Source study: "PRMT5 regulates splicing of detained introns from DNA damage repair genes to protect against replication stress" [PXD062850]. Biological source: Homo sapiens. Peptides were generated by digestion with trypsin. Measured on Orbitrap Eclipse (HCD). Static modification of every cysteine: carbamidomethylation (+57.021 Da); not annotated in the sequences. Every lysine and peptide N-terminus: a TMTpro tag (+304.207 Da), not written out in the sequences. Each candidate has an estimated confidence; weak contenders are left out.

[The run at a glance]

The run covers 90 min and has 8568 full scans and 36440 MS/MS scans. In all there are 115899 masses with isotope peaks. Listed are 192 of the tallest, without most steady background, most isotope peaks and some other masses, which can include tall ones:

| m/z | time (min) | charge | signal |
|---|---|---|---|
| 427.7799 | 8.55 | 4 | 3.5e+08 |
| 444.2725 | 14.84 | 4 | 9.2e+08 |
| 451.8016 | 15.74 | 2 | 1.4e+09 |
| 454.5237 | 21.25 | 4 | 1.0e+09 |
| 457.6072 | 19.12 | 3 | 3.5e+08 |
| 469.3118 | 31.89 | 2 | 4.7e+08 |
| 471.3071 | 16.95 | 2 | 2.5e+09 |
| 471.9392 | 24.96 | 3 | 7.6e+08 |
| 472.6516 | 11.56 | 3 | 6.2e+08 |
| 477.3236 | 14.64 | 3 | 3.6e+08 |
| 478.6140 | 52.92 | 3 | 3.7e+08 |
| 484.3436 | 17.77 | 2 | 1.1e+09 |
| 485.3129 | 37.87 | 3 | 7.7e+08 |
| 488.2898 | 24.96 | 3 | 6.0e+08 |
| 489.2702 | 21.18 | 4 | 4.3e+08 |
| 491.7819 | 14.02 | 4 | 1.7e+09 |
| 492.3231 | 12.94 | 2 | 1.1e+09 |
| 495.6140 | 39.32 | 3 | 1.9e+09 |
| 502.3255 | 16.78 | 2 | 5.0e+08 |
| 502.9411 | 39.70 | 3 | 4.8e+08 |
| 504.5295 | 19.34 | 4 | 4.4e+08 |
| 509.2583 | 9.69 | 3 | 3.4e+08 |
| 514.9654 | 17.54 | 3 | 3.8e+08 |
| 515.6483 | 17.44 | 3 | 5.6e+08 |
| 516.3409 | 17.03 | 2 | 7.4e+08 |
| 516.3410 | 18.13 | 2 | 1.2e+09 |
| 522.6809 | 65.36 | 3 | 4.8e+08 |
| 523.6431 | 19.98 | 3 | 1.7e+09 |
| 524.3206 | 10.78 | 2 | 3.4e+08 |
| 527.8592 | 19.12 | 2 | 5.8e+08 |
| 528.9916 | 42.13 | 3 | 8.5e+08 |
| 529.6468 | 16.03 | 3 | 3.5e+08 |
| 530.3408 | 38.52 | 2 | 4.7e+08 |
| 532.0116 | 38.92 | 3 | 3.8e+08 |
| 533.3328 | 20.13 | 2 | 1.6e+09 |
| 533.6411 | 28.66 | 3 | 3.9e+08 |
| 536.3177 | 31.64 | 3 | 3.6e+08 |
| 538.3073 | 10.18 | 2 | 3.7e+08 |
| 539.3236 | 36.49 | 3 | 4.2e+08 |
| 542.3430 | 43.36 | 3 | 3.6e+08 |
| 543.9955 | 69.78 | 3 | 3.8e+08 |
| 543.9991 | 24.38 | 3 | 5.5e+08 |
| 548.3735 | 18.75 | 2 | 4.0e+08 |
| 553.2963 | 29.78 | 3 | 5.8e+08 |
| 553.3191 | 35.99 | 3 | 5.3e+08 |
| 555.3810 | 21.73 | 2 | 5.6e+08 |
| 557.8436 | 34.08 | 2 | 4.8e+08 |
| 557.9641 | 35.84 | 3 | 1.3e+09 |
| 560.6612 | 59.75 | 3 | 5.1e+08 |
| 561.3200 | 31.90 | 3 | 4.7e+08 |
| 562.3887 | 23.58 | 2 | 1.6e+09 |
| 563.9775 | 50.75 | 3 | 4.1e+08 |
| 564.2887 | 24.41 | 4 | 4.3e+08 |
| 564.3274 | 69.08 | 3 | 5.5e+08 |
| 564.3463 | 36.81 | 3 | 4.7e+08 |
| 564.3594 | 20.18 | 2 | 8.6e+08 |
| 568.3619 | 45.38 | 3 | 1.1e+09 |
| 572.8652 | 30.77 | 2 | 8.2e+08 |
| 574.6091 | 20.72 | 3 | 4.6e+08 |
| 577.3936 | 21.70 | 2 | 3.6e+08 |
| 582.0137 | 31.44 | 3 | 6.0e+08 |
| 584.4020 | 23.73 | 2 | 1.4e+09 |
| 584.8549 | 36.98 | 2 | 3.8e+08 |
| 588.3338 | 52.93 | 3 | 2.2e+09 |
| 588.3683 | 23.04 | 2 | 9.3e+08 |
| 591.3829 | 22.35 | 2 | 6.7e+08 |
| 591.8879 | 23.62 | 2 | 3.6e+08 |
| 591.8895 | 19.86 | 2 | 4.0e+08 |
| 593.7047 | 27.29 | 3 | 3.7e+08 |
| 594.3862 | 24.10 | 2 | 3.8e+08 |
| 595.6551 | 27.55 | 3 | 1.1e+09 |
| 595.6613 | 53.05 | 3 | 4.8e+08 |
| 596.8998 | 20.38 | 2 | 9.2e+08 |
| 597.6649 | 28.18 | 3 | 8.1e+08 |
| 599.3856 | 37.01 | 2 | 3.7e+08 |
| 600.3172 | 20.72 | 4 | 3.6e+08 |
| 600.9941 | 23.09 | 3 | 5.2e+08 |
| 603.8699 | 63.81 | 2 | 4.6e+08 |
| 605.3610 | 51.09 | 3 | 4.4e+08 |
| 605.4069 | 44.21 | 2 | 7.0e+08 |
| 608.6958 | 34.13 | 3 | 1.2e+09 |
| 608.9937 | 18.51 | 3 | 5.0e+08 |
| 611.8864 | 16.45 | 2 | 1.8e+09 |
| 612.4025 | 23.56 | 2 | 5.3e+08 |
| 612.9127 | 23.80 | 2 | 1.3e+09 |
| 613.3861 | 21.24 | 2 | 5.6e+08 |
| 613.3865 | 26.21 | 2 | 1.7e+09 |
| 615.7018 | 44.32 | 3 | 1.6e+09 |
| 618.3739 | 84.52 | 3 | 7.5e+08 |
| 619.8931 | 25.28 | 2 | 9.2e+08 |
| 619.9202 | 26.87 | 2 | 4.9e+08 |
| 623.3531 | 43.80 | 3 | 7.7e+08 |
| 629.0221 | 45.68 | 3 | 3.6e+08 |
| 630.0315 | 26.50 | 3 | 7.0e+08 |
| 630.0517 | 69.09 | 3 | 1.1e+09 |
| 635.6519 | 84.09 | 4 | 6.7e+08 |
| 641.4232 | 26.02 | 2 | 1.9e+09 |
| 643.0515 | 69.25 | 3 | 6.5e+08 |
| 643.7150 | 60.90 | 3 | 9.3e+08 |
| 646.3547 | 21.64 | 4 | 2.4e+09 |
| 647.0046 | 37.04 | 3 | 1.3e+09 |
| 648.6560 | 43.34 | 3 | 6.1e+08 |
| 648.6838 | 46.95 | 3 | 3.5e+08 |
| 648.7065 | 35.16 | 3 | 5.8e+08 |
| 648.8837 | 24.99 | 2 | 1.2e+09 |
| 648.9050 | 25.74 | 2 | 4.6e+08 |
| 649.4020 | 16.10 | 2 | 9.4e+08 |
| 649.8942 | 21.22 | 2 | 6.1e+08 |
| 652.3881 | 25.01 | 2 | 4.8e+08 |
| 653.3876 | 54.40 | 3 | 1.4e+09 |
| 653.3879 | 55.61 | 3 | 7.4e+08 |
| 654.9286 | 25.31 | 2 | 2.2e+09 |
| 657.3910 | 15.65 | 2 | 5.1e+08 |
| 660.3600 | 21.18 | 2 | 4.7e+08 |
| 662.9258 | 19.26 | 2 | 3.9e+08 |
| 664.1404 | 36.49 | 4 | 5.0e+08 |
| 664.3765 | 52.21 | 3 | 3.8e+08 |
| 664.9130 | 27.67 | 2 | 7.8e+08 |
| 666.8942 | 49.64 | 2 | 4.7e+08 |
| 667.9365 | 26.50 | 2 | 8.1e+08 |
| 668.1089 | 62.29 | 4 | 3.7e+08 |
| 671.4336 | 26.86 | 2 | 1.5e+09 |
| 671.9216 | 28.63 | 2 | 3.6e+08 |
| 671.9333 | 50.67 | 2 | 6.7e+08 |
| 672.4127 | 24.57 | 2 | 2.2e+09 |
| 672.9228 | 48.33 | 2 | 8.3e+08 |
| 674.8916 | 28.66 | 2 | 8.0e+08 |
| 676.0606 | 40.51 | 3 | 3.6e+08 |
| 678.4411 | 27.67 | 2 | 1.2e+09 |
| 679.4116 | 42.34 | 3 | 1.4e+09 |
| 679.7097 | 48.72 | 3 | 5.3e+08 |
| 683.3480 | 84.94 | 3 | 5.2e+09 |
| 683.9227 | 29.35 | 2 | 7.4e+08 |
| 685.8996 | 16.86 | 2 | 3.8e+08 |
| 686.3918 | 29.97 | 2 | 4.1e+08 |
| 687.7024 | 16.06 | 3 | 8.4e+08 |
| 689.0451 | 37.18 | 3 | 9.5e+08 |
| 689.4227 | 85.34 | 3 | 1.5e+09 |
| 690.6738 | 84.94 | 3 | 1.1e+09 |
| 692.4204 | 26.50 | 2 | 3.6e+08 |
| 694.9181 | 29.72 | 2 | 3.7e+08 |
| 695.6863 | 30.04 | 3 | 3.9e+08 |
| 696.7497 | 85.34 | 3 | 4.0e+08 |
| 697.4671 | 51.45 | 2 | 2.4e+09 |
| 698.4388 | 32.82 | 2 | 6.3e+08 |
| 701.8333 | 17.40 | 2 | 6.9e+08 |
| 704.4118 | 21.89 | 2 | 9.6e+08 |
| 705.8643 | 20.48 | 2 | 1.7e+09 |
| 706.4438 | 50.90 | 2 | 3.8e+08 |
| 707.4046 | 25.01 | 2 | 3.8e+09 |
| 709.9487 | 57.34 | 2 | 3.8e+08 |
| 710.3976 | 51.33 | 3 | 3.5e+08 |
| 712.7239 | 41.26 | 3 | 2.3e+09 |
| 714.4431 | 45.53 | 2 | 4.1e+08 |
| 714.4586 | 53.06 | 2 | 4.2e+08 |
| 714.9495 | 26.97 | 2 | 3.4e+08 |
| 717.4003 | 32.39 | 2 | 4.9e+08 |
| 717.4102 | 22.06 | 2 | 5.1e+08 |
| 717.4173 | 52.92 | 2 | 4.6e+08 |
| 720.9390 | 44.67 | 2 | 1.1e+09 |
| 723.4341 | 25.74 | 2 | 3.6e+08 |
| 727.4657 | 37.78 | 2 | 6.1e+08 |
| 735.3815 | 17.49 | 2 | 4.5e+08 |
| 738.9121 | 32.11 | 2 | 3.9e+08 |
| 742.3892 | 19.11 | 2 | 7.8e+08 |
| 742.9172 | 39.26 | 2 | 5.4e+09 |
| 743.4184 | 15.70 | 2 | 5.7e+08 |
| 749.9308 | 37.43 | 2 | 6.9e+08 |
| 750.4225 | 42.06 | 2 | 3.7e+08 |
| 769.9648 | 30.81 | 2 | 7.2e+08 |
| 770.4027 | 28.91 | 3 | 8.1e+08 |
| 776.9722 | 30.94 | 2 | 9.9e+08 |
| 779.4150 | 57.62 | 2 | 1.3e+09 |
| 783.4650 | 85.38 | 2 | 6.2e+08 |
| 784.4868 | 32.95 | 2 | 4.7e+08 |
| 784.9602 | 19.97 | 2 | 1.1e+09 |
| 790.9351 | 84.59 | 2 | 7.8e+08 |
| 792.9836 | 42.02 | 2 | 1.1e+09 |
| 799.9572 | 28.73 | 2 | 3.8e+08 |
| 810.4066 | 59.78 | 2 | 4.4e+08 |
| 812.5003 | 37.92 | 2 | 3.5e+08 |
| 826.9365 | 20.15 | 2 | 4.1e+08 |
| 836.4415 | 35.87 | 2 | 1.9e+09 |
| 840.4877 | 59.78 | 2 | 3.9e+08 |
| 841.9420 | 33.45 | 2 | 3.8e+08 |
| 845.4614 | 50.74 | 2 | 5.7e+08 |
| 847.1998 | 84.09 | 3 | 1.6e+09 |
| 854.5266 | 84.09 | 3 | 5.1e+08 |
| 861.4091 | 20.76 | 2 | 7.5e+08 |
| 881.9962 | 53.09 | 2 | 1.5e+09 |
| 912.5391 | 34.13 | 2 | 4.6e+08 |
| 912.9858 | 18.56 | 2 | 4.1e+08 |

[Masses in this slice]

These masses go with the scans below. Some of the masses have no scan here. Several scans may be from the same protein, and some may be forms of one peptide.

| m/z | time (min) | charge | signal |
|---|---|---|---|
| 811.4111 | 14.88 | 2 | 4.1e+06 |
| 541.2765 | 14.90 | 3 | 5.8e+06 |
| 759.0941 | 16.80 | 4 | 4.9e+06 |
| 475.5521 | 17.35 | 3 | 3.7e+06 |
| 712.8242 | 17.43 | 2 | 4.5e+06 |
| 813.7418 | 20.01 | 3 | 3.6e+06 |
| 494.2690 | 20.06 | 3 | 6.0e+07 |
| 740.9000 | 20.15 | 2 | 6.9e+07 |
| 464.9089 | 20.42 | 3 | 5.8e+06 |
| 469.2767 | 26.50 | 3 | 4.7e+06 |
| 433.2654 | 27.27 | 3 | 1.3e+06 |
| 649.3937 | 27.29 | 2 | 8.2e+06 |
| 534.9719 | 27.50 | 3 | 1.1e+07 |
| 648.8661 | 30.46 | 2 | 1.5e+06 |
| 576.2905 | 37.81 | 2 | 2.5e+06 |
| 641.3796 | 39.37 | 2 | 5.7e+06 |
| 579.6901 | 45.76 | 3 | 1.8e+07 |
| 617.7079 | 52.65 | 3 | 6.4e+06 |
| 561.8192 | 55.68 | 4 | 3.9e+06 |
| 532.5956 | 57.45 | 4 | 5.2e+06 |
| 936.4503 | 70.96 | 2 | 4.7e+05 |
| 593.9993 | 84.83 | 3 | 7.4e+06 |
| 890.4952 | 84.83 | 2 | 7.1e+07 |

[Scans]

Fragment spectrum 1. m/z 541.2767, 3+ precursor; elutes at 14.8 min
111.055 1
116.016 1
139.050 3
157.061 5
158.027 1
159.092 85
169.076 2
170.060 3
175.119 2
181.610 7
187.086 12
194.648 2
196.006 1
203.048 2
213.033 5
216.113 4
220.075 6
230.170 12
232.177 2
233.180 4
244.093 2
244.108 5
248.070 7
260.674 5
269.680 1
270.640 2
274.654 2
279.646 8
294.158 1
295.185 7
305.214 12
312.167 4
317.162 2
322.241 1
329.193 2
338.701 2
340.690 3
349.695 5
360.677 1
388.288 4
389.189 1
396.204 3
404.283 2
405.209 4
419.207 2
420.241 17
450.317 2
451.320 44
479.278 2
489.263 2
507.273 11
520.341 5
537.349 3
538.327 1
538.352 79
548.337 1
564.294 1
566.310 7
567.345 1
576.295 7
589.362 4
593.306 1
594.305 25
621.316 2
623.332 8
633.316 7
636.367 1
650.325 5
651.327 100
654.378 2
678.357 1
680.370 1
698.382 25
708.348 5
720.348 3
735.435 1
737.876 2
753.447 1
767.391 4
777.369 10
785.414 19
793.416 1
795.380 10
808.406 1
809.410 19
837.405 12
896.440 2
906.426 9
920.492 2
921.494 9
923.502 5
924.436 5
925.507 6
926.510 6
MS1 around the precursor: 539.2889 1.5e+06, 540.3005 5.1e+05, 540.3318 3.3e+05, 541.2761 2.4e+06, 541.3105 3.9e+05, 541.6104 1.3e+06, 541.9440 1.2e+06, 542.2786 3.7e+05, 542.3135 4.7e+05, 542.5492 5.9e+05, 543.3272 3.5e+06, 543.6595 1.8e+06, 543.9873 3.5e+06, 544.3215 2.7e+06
Leading candidate: DSSGWSCSK 99%
Marked peaks:
159.092,Imm-W
216.113,internal GW-CO
220.075,internal SC-CO
244.108,internal GW
248.070,internal SC
260.674,y2-H2O(2+)
269.680,y2(2+)
305.214,tag ion
340.690,y3-H2O(2+)
349.695,y3(2+)
420.241,b1
451.320,y1
479.278,a2
489.263,b2-H2O
507.273,b2
520.341,y2-H2O
538.352,y2
566.310,a3
576.295,b3-H2O
594.305,b3
623.332,a4
633.316,b4-H2O
651.327,b4
680.370,y3-H2O
698.382,y3
785.414,y4
809.410,a5
837.405,b5
896.440,a6
906.426,b6-H2O
924.436,b6

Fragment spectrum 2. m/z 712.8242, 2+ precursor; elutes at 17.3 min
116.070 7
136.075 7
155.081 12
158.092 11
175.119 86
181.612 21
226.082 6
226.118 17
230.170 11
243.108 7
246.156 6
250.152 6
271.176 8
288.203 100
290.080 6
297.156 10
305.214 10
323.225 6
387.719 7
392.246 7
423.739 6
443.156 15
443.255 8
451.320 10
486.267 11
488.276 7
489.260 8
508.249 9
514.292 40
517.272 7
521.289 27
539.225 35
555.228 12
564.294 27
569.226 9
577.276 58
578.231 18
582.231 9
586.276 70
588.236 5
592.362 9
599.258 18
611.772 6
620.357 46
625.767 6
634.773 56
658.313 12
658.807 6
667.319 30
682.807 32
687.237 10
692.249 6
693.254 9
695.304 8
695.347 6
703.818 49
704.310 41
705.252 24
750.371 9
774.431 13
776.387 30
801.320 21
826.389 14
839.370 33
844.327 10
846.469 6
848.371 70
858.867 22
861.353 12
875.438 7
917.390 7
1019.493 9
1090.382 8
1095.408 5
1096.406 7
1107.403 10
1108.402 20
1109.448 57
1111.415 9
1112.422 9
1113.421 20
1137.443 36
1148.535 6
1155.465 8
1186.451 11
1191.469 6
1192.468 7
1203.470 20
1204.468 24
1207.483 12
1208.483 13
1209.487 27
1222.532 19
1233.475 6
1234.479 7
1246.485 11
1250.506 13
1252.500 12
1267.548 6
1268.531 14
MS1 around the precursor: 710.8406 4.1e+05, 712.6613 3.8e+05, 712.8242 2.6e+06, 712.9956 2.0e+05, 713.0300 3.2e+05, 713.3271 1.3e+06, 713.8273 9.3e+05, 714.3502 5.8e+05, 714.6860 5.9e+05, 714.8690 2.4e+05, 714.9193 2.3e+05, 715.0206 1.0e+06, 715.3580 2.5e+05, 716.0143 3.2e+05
Leading candidate: GSDFDCELR, carrying a sodium ion in place of a proton (+21.982 Da) at an undetermined site 90%
Marked peaks:
158.092,y1-NH3
175.119,y1
271.176,y2-NH3
288.203,y2
305.214,tag ion
577.276,y4
586.276,b3
703.818,p-H2O(2+)
704.310,p-NH3(2+)
839.370,y6
848.371,b5
1109.448,a7
1137.443,b7

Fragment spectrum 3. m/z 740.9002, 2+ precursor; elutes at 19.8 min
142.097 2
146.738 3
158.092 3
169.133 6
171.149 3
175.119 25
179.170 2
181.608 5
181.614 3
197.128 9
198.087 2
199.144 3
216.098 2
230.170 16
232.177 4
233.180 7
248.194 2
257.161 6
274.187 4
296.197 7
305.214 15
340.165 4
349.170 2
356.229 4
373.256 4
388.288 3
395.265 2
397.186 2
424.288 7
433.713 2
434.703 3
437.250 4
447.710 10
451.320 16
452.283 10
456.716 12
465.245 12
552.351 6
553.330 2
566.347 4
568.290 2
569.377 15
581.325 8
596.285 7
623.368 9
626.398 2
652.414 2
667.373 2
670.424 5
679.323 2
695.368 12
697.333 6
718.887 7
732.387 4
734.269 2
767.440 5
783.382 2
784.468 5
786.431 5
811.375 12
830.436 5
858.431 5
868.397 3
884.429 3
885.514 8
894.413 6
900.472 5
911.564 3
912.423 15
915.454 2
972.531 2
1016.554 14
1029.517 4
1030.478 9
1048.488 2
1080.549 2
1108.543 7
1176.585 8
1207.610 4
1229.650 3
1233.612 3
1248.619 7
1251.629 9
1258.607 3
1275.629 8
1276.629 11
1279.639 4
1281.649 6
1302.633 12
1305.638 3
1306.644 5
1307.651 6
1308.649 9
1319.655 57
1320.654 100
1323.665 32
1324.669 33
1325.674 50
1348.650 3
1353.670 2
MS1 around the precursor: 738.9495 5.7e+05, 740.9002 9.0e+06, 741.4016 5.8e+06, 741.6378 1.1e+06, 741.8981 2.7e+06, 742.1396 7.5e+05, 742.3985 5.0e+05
Leading candidate: CMTNTPVVVR 99%
Marked peaks:
158.092,y1-NH3
175.119,y1
257.161,y2-NH3
274.187,y2
296.197,internal PVV
305.214,tag ion
356.229,y3-NH3
373.256,y3
395.265,internal PVVV
437.250,a1
465.245,b1
552.351,y5-NH3
568.290,a2
569.377,y5
596.285,b2
652.414,y6-H2O
670.424,y6
679.323,b3-H2O
697.333,b3
732.387,p-NH3(2+)
767.440,y7-NH3
783.382,a4
784.468,y7
811.375,b4
884.429,a5
885.514,y8
894.413,b5-H2O
912.423,b5
1016.554,y9
1080.549,a7
1108.543,b7
1207.610,b8

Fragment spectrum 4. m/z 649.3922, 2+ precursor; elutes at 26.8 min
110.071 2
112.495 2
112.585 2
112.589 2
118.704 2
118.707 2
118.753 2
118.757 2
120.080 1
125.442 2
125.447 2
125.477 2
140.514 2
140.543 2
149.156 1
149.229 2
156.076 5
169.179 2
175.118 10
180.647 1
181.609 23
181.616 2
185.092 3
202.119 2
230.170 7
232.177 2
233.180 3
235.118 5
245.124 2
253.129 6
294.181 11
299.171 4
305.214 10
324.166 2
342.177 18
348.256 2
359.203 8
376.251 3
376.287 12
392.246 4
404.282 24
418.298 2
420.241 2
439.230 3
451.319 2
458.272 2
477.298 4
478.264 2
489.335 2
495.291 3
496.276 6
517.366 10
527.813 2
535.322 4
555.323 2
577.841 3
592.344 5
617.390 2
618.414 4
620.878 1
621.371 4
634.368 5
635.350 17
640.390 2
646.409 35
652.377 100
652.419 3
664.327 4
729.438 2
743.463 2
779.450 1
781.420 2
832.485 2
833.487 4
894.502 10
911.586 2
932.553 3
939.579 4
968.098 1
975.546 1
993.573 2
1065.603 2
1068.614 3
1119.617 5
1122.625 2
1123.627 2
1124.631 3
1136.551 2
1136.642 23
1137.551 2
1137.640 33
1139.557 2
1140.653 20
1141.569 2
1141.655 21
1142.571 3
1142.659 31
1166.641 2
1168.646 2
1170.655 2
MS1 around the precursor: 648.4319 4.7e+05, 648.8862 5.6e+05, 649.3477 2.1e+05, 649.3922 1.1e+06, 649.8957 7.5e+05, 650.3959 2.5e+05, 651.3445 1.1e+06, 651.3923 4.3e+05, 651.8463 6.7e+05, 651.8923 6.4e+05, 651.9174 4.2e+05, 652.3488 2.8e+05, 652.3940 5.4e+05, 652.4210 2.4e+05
Leading candidate: VLEPPVPSR 99%
Marked peaks:
175.118,y1
185.092,internal PS
245.124,y2-NH3
294.181,internal PPV
305.214,tag ion
342.177,y3-NH3
359.203,y3
376.287,a1
404.282,b1
458.272,y4
478.264,internal PPVPS
517.366,b2
555.323,y5
618.414,a3
634.368,y6-H2O
635.350,y6-NH3
640.390,p-H2O(2+)
646.409,b3
652.377,y6
743.463,b4
781.420,y7
894.502,y8
911.586,a6
939.579,b6

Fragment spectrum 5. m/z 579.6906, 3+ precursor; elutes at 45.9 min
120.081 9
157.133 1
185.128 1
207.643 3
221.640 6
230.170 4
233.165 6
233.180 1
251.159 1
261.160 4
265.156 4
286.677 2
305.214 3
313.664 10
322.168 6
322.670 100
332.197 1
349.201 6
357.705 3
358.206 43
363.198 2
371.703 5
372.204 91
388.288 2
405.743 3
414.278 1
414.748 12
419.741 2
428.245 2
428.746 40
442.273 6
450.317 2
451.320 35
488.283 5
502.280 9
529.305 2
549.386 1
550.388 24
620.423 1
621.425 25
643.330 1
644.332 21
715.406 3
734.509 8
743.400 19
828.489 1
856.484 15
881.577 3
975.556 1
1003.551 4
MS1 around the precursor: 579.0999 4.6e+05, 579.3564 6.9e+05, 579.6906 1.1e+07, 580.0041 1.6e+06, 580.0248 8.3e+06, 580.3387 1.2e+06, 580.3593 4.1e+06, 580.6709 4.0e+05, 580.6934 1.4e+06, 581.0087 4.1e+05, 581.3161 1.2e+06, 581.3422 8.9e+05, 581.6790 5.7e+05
Leading candidate: HSDVLFLAVK 99%
Marked peaks:
120.081,Imm-F
157.133,internal LA-CO
185.128,internal LA
221.640,b1(2+)
233.165,internal LF-CO
261.160,internal LF
265.156,b2(2+)
305.214,tag ion
313.664,b3-H2O(2+)
322.670,b3(2+)
332.197,internal FLA
363.198,b4-H2O(2+)
372.204,b4(2+)
414.278,a1
419.741,b5-H2O(2+)
428.746,b5(2+)
442.273,b1
451.320,y1
502.280,b6(2+)
529.305,b2
550.388,y2
621.425,y3
644.332,b3
715.406,a4
734.509,y4
743.400,b4
828.489,a5
856.484,b5
881.577,y5
975.556,a6
1003.551,b6

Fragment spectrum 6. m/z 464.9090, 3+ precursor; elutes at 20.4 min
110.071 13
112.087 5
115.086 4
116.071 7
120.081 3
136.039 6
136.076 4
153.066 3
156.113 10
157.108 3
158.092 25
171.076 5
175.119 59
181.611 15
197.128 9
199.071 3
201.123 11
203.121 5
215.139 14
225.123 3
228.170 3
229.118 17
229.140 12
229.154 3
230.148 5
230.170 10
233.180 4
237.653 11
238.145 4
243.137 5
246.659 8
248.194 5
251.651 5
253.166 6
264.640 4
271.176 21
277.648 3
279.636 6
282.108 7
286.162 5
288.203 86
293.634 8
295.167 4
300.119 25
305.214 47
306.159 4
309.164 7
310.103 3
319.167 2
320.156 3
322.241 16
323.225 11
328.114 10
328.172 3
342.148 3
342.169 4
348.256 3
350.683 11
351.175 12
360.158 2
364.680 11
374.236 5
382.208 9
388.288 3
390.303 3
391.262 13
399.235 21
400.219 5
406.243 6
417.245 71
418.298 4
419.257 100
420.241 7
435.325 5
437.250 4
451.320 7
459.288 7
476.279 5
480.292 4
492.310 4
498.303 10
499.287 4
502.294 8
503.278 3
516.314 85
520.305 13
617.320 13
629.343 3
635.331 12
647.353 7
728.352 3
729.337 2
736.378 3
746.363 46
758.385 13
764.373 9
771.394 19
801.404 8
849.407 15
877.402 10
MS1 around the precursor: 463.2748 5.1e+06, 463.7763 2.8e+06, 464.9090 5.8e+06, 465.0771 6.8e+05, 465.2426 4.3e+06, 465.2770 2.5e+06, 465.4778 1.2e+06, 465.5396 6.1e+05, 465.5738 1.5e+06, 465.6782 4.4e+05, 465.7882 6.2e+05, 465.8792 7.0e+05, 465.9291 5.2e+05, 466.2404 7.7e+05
Leading candidate: unknown

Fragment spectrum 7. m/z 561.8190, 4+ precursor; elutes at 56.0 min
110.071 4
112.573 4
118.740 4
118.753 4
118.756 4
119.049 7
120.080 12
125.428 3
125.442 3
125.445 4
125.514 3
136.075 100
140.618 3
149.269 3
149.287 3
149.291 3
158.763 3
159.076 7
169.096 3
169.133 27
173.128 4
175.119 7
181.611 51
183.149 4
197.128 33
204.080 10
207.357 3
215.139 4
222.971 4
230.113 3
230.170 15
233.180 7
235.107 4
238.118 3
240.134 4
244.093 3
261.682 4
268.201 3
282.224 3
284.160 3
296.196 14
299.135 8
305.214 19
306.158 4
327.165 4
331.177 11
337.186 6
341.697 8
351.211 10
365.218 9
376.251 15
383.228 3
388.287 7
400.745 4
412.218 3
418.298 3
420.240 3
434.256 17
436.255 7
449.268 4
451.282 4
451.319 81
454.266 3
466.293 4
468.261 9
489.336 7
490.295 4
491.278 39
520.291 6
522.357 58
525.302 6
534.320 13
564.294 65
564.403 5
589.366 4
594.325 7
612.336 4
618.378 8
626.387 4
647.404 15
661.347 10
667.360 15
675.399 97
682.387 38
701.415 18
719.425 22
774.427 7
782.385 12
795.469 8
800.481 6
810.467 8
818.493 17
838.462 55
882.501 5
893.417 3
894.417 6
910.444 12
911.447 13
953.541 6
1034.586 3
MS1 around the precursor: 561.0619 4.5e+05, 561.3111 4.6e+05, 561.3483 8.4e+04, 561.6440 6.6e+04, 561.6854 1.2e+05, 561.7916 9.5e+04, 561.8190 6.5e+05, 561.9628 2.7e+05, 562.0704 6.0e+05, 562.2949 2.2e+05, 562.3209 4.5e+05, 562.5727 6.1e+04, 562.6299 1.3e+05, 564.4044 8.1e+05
Leading candidate: ADALYPVVSAASICAK 99%
Marked peaks:
136.075,Imm-Y
159.076,internal SA
169.133,internal PV-CO
197.128,internal PV
230.113,internal SAA
261.682,y2(2+)
296.196,internal PVV
305.214,tag ion
341.697,y3(2+)
376.251,b1
383.228,internal PVVS
451.319,y1
454.266,internal PVVSA
491.278,b2
522.357,y2
525.302,internal PVVSAA
534.320,a3
647.404,a4
675.399,b4
682.387,y3
795.469,y4
810.467,a5
838.462,b5
882.501,y5
953.541,y6
1034.586,b7

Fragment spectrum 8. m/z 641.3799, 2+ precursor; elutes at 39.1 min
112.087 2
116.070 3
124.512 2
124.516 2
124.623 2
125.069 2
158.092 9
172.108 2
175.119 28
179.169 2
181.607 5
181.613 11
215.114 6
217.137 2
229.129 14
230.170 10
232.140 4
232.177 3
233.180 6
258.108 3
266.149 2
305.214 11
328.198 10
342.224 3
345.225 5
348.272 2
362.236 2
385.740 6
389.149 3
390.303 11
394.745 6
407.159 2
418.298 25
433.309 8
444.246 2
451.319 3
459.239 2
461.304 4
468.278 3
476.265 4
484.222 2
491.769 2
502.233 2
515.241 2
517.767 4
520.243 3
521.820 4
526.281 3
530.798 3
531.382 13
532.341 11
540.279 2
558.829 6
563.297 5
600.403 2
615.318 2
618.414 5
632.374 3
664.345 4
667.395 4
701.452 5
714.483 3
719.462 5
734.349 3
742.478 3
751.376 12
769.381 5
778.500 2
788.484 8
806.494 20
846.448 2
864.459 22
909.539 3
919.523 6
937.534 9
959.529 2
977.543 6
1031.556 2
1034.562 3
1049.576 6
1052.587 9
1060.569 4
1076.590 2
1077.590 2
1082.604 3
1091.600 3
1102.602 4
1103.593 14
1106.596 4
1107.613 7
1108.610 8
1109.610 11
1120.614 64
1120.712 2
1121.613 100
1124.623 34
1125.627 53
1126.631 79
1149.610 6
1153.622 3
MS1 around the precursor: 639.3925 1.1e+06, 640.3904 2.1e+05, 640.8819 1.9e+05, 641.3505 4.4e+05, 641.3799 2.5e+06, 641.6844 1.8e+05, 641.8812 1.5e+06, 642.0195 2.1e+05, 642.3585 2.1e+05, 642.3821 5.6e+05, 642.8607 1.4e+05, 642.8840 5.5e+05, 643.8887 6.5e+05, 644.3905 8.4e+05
Leading candidate: LISTSMLGR 99%
Marked peaks:
112.087,Imm-R-NH3
158.092,y1-NH3
175.119,y1
215.114,y2-NH3
232.140,y2
305.214,tag ion
328.198,y3-NH3
345.225,y3
390.303,a1
407.159,internal STSM
418.298,b1
459.239,y4-NH3
476.265,y4
531.382,b2
563.297,y5
600.403,b3-H2O
618.414,b3
632.374,p-H2O(2+)
664.345,y6
701.452,b4-H2O
719.462,b4
734.349,y7-NH3
751.376,y7
778.500,a5
788.484,b5-H2O
806.494,b5
846.448,y8-H2O
864.459,y8
909.539,a6
919.523,b6-H2O
937.534,b6

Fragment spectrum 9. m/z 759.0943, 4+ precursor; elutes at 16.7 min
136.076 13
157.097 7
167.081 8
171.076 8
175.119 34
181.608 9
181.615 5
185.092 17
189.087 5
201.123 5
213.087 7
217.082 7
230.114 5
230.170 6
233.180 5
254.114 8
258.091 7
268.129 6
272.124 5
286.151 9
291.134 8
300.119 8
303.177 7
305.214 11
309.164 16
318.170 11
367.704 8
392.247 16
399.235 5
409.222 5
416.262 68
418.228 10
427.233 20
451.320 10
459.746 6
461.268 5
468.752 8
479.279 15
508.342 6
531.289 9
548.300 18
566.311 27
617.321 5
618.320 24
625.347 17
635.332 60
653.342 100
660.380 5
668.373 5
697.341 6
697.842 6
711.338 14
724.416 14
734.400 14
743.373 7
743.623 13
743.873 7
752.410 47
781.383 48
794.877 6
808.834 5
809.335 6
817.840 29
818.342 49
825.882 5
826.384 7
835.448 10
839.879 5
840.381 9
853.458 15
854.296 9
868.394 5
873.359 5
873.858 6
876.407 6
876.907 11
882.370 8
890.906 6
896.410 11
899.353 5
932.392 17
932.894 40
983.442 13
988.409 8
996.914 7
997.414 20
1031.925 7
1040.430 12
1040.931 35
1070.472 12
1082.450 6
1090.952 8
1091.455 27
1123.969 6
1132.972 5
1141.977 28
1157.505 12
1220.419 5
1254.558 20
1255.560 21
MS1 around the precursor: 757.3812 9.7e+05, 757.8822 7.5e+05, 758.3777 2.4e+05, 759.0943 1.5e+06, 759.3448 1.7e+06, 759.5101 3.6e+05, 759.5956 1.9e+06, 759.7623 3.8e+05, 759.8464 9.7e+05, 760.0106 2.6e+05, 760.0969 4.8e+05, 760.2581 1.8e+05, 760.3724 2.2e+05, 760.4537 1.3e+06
Leading candidate: unassigned

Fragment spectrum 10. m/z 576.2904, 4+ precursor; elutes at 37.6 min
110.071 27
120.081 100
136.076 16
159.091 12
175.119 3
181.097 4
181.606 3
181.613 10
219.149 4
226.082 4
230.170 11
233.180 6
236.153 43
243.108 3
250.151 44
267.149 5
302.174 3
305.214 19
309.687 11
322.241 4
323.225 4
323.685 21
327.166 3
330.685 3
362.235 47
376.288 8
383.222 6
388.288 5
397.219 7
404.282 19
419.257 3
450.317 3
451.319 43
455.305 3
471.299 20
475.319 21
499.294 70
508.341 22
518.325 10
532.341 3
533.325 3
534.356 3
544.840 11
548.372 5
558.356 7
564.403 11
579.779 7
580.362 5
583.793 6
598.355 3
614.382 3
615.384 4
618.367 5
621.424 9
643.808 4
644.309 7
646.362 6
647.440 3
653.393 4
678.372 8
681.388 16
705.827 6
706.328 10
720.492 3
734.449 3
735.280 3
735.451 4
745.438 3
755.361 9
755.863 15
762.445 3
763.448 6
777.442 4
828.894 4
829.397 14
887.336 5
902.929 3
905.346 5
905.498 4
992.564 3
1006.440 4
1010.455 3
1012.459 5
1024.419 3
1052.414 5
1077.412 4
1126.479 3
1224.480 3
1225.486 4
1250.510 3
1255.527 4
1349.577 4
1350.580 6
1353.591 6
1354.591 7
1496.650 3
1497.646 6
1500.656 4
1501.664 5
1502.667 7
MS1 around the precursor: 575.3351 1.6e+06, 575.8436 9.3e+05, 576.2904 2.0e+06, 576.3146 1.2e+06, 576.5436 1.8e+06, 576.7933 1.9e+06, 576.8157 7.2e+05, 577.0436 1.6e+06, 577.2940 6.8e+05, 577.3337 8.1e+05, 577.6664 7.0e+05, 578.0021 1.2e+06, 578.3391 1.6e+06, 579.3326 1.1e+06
Leading candidate: GHFFVEDQIYCEK with a sodium ion in place of a proton (+21.982 Da); the site is not settled 90%
Marked peaks:
110.071,Imm-H
120.081,Imm-F
136.076,Imm-Y
250.151,b2(2+)
305.214,tag ion
323.685,b3(2+)
362.235,b1
397.219,b4(2+)
451.319,y1
471.299,a2
499.294,b2
579.779,b7(2+)
580.362,y2
618.367,a3
643.808,b8(2+)
646.362,b3
705.827,y8(2+)
755.361,y9(2+)
755.863,y9(2+) isotope
828.894,y10(2+)

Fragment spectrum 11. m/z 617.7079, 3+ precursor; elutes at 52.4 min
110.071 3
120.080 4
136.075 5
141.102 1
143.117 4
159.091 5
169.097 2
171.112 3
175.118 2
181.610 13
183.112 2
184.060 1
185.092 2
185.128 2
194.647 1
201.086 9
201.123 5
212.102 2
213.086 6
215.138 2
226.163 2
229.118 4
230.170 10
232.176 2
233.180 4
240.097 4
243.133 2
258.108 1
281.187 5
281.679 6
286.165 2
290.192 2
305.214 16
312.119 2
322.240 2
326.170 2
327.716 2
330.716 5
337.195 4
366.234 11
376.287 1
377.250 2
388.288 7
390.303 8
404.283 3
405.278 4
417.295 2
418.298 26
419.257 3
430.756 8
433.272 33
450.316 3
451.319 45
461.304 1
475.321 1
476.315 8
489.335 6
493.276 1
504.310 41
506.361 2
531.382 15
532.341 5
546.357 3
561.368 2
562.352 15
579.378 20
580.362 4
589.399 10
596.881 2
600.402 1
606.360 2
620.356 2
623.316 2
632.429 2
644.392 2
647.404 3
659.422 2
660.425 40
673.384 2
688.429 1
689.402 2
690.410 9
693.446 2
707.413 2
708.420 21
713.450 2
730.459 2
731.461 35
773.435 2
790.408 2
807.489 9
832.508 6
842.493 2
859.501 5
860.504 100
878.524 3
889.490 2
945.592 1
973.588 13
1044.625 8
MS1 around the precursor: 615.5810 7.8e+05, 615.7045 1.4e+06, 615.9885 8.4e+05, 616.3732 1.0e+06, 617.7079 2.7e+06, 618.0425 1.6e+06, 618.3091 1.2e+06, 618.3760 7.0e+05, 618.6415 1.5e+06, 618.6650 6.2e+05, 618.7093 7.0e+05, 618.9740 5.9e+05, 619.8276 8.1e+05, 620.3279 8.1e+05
Leading candidate: ILEAELAVEQK 99%
Marked peaks:
143.117,internal AV-CO
171.112,internal AV
185.128,internal LA
201.086,internal EA
201.123,internal VE-CO
215.138,internal LE-CO
226.163,y1(2+)
229.118,internal VE
240.097,internal EQ-H2O
243.133,internal LE
258.108,internal EQ
281.679,y2-NH3(2+)
290.192,y2(2+)
305.214,tag ion
390.303,a1
418.298,b1
451.319,y1
531.382,b2
561.368,y2-H2O
562.352,y2-NH3
579.378,y2
632.429,a3
660.425,b3
690.410,y3-H2O
708.420,y3
713.450,b4-H2O
731.461,b4
807.489,y4
832.508,a5
842.493,b5-H2O
860.504,b5
878.524,y5
945.592,a6
973.588,b6
1044.625,b7

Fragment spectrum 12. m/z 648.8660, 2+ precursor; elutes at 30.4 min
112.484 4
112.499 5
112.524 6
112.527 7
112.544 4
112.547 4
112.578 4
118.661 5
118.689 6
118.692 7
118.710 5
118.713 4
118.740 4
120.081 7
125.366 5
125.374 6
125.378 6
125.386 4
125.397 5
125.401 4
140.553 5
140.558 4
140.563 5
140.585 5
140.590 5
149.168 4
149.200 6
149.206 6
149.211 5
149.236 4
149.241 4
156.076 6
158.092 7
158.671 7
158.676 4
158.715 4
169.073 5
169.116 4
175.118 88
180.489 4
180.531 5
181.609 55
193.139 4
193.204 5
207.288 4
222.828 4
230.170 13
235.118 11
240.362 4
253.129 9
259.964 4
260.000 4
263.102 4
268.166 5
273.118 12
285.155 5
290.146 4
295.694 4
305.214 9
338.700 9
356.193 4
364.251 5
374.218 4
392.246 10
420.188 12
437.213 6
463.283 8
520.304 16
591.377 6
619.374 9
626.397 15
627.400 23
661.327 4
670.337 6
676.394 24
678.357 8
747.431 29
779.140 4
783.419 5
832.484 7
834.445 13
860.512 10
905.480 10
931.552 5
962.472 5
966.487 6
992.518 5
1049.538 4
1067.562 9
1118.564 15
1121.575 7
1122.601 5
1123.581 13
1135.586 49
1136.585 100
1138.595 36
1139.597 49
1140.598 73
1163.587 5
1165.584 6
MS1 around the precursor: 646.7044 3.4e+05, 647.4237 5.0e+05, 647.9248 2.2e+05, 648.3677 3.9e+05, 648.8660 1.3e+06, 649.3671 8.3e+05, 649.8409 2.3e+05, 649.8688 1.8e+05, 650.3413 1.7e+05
Leading candidate: SAGVGAIFDR 99%
Marked peaks:
120.081,Imm-F
158.092,y1-NH3
175.118,y1
273.118,y2-NH3
285.155,internal AGVG
290.146,y2
305.214,tag ion
364.251,a1
392.246,b1
420.188,y3-NH3
437.213,y3
463.283,b2
520.304,b3
591.377,a4
619.374,b4
661.327,y6-NH3
676.394,b5
678.357,y6
747.431,b6
834.445,y8
860.512,b7
905.480,y9
1122.601,b9

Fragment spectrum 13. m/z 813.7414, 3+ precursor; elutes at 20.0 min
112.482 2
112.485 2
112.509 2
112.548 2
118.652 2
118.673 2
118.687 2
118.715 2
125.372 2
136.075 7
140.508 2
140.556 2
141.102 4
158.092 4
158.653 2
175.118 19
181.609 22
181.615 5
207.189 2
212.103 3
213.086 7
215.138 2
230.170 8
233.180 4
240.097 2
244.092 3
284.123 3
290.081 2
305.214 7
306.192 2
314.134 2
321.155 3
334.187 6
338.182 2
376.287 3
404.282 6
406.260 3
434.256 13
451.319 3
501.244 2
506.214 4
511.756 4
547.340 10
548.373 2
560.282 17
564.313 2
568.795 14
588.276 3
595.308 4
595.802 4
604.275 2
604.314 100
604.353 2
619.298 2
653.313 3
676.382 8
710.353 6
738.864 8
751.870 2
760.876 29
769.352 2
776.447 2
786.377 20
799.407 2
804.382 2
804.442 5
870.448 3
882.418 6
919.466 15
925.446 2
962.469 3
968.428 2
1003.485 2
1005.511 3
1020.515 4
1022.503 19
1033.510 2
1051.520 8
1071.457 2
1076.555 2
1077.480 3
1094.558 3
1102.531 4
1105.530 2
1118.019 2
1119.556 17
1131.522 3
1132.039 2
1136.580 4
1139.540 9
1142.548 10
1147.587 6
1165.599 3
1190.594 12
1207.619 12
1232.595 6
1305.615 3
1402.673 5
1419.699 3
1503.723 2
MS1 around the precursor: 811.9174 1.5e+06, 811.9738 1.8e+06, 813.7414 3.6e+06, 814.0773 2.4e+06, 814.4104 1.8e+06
Leading candidate: ELEQDTPDAPPRPTSYYR 99%
Marked peaks:
136.075,Imm-Y
158.092,y1-NH3
175.118,y1
213.086,internal PD
244.092,internal QD
284.123,internal PDA
305.214,tag ion
314.134,internal DTP
321.155,y2-NH3
338.182,y2
406.260,a1
434.256,b1
501.244,y3
511.756,y8-NH3(2+)
547.340,b2
560.282,y9-NH3(2+)
568.795,y9(2+)
588.276,y4
595.308,y10-H2O(2+)
595.802,y10-NH3(2+)
604.314,y10(2+)
653.313,y11-NH3(2+)
676.382,b3
710.353,y12(2+)
751.870,y13-H2O(2+)
760.876,y13(2+)
769.352,y6-NH3
776.447,a4
786.377,y6
804.442,b4
882.418,y15(2+)
919.466,b5
925.446,y7-NH3
1003.485,y17(2+)
1020.515,b6
1022.503,y8-NH3
1051.520,b16(2+)
1119.556,y9-NH3
1136.580,y9
1190.594,y10-NH3
1207.619,y10
1232.595,b8
1305.615,y11-NH3
1402.673,y12-NH3
1419.699,y12
1503.723,y13-NH3

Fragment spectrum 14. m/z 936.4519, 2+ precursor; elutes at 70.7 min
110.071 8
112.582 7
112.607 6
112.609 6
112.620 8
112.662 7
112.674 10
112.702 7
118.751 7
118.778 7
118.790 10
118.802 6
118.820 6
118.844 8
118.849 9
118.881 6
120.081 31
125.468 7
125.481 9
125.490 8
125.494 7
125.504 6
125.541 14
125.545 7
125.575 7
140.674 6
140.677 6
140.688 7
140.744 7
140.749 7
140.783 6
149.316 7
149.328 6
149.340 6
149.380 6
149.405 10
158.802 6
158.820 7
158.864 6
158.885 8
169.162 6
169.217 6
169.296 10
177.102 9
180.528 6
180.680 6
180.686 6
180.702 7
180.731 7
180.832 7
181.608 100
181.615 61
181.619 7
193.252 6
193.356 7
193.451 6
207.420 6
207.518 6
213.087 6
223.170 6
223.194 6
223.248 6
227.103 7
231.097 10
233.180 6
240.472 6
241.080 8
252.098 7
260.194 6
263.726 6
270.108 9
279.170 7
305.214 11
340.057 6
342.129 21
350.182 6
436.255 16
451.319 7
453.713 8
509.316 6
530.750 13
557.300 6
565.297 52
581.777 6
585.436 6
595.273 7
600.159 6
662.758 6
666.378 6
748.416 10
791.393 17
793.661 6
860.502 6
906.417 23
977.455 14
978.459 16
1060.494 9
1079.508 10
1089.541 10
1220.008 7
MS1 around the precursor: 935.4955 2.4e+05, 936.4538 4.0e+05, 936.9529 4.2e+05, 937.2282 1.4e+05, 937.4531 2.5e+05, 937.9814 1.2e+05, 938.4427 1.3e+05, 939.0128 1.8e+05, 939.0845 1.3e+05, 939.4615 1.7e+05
Leading candidate: MEPEDATEEISGFL 90%
Marked peaks:
120.081,Imm-F
279.170,y2
305.214,tag ion
436.255,b1
565.297,b2
791.393,b4
906.417,b5
977.455,b6
978.459,b6 isotope
1060.494,b7-H2O

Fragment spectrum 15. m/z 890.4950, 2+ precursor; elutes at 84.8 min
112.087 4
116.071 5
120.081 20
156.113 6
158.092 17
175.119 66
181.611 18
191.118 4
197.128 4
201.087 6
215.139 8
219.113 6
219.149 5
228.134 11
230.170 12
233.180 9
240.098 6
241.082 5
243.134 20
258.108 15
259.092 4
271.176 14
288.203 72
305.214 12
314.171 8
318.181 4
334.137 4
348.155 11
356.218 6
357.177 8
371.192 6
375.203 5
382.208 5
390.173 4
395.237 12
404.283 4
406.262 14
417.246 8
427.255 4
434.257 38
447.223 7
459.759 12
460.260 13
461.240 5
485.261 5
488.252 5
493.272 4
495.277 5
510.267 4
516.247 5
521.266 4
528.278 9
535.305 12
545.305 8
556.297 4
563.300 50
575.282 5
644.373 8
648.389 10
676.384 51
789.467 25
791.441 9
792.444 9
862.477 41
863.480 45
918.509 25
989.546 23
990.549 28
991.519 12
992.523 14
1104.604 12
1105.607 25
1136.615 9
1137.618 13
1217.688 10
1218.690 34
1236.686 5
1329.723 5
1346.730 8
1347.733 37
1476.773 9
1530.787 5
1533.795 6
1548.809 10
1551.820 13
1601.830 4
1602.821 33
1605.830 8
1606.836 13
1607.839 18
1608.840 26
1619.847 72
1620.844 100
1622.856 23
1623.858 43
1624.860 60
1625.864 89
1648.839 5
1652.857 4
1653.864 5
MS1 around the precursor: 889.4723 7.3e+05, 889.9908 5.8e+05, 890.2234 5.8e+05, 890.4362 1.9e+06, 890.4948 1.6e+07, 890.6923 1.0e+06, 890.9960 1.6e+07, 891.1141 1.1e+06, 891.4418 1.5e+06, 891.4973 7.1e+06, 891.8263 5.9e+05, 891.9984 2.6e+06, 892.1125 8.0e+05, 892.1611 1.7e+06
Leading candidate: EEIIEAFVQELR 99%
Marked peaks:
112.087,Imm-R-NH3
120.081,Imm-F
158.092,y1-NH3
175.119,y1
271.176,y2-NH3
288.203,y2
305.214,tag ion
314.171,internal IEA
318.181,internal AFV
348.155,internal EAF
356.218,internal EII
357.177,internal VQE
371.192,internal QEL
375.203,internal FVQ
406.262,a1
417.246,y3
427.255,internal IIEA
434.257,b1
447.223,internal EAFV
461.240,internal IEAF
485.261,internal EIIE
528.278,y4-NH3
535.305,a2
545.305,y4
563.300,b2
644.373,y5
648.389,a3
676.384,b3
789.467,b4
791.441,y6
862.477,y7
863.480,y7 isotope
918.509,b5
989.546,b6
990.549,b6 isotope
991.519,y8
992.523,y8 isotope
1104.604,y9
1136.615,b7
1217.688,y10
1346.730,y11

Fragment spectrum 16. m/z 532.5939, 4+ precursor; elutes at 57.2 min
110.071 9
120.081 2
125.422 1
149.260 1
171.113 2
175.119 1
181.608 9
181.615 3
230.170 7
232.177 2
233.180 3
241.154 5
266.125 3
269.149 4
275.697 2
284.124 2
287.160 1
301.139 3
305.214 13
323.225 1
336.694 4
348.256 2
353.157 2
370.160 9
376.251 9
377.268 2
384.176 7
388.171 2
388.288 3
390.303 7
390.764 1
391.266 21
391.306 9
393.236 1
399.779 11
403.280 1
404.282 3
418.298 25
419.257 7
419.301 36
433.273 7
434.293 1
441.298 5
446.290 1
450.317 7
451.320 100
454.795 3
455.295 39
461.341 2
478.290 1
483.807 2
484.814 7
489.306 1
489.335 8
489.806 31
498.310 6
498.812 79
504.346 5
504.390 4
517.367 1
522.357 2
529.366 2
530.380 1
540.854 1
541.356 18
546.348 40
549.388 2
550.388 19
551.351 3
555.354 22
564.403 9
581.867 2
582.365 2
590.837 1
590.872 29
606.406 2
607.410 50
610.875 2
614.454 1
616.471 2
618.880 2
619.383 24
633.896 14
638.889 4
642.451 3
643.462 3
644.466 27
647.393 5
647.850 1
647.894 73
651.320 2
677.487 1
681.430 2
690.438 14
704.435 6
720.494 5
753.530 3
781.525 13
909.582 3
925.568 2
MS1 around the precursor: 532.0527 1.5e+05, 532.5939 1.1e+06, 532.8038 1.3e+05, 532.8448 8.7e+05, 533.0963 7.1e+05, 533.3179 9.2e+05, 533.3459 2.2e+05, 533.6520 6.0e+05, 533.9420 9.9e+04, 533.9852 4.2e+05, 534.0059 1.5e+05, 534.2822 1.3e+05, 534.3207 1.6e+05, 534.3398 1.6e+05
Leading candidate: LLIHQSLAGGIIGVK 99%
Marked peaks:
110.071,Imm-H
171.113,internal GI
266.125,internal HQ
275.697,y2(2+)
305.214,tag ion
353.157,internal HQS
390.303,a1
391.266,b4(2+)
418.298,b1
434.293,y1-NH3
446.290,b5-H2O(2+)
451.320,y1
455.295,b5(2+)
489.806,b6-H2O(2+)
498.812,b6(2+)
546.348,b7-H2O(2+)
550.388,y2
555.354,b7(2+)
581.867,b8-H2O(2+)
582.365,b8-NH3(2+)
590.872,b8(2+)
607.410,y3
610.875,b9-NH3(2+)
616.471,a3
619.383,b9(2+)
638.889,b10-H2O(2+)
644.466,b3
647.894,b10(2+)
704.435,b11(2+)
720.494,y4
753.530,a4
781.525,b4
909.582,b5

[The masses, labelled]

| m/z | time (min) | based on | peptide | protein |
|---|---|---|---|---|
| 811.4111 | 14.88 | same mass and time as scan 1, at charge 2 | DSSGWSCSK | DDX3Y |
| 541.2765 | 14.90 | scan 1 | DSSGWSCSK | DDX3Y |
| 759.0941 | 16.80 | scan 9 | not assigned | - |
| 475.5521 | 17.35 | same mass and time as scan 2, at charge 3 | GSDFDCELR, carrying a sodium ion in place of a proton (+21.982 Da) at an undetermined site | HNRNPK |
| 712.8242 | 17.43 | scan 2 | GSDFDCELR with a sodium ion in place of a proton (+21.982 Da) (unlocalised) | HNRNPK |
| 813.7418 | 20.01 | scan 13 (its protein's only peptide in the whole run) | ELEQDTPDAPPRPTSYYR | BRPF1 (rests on one peptide) |
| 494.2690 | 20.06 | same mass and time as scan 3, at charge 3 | CMTNTPVVVR | PYCR1 |
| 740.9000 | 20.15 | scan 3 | CMTNTPVVVR | PYCR1 |
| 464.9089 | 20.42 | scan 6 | not assigned | - |
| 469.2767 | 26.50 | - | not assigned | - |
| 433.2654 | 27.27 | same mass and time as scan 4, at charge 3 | VLEPPVPSR | MAP4K4 |
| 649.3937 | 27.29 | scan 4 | VLEPPVPSR | MAP4K4 |
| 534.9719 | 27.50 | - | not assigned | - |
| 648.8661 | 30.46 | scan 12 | SAGVGAIFDR | RXRB (or a close relative) |
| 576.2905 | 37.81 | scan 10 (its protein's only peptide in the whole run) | GHFFVEDQIYCEK plus a sodium ion in place of a proton (+21.982 Da), site not determined | PDLIM1 (rests on one peptide) |
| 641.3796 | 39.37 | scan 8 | LISTSMLGR | RNASEH2A |
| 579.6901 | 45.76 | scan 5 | HSDVLFLAVK | PYCR1 (or a close relative) |
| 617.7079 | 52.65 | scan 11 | ILEAELAVEQK | RXRB |
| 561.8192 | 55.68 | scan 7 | ADALYPVVSAASICAK | RNASEH2A |
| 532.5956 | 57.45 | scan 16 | LLIHQSLAGGIIGVK | HNRNPK |
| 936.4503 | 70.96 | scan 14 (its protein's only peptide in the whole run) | MEPEDATEEISGFL | YY1AP1 (rests on one peptide) |
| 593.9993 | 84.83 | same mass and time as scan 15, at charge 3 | EEIIEAFVQELR | VASP |
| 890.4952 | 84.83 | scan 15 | EEIIEAFVQELR | VASP |

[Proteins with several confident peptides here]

- Scans 2 and 16: 2 peptides of Heterogeneous nuclear ribonucleoprotein K (HNRNPK, P61978). These scans cover residues 140-163 of its 463 residues.
- Scans 3 and 5: 2 peptides of Pyrroline-5-carboxylate reductase 1, mitochondrial (PYCR1, P32322). These scans cover residues 62-71 and 120-129 of its 319 residues. 1 of the peptides could also come from a close relative.
- Scans 7 and 8: 2 peptides of Ribonuclease H2 subunit A (RNASEH2A, O75792). These scans cover residues 100-108 and 168-183 of its 299 residues.
- Scans 11 and 12: 2 peptides of Retinoic acid receptor RXR-beta (RXRB, P28702). These scans cover residues 304-314 and 410-419 of its 533 residues. 1 of the peptides could also come from a close relative.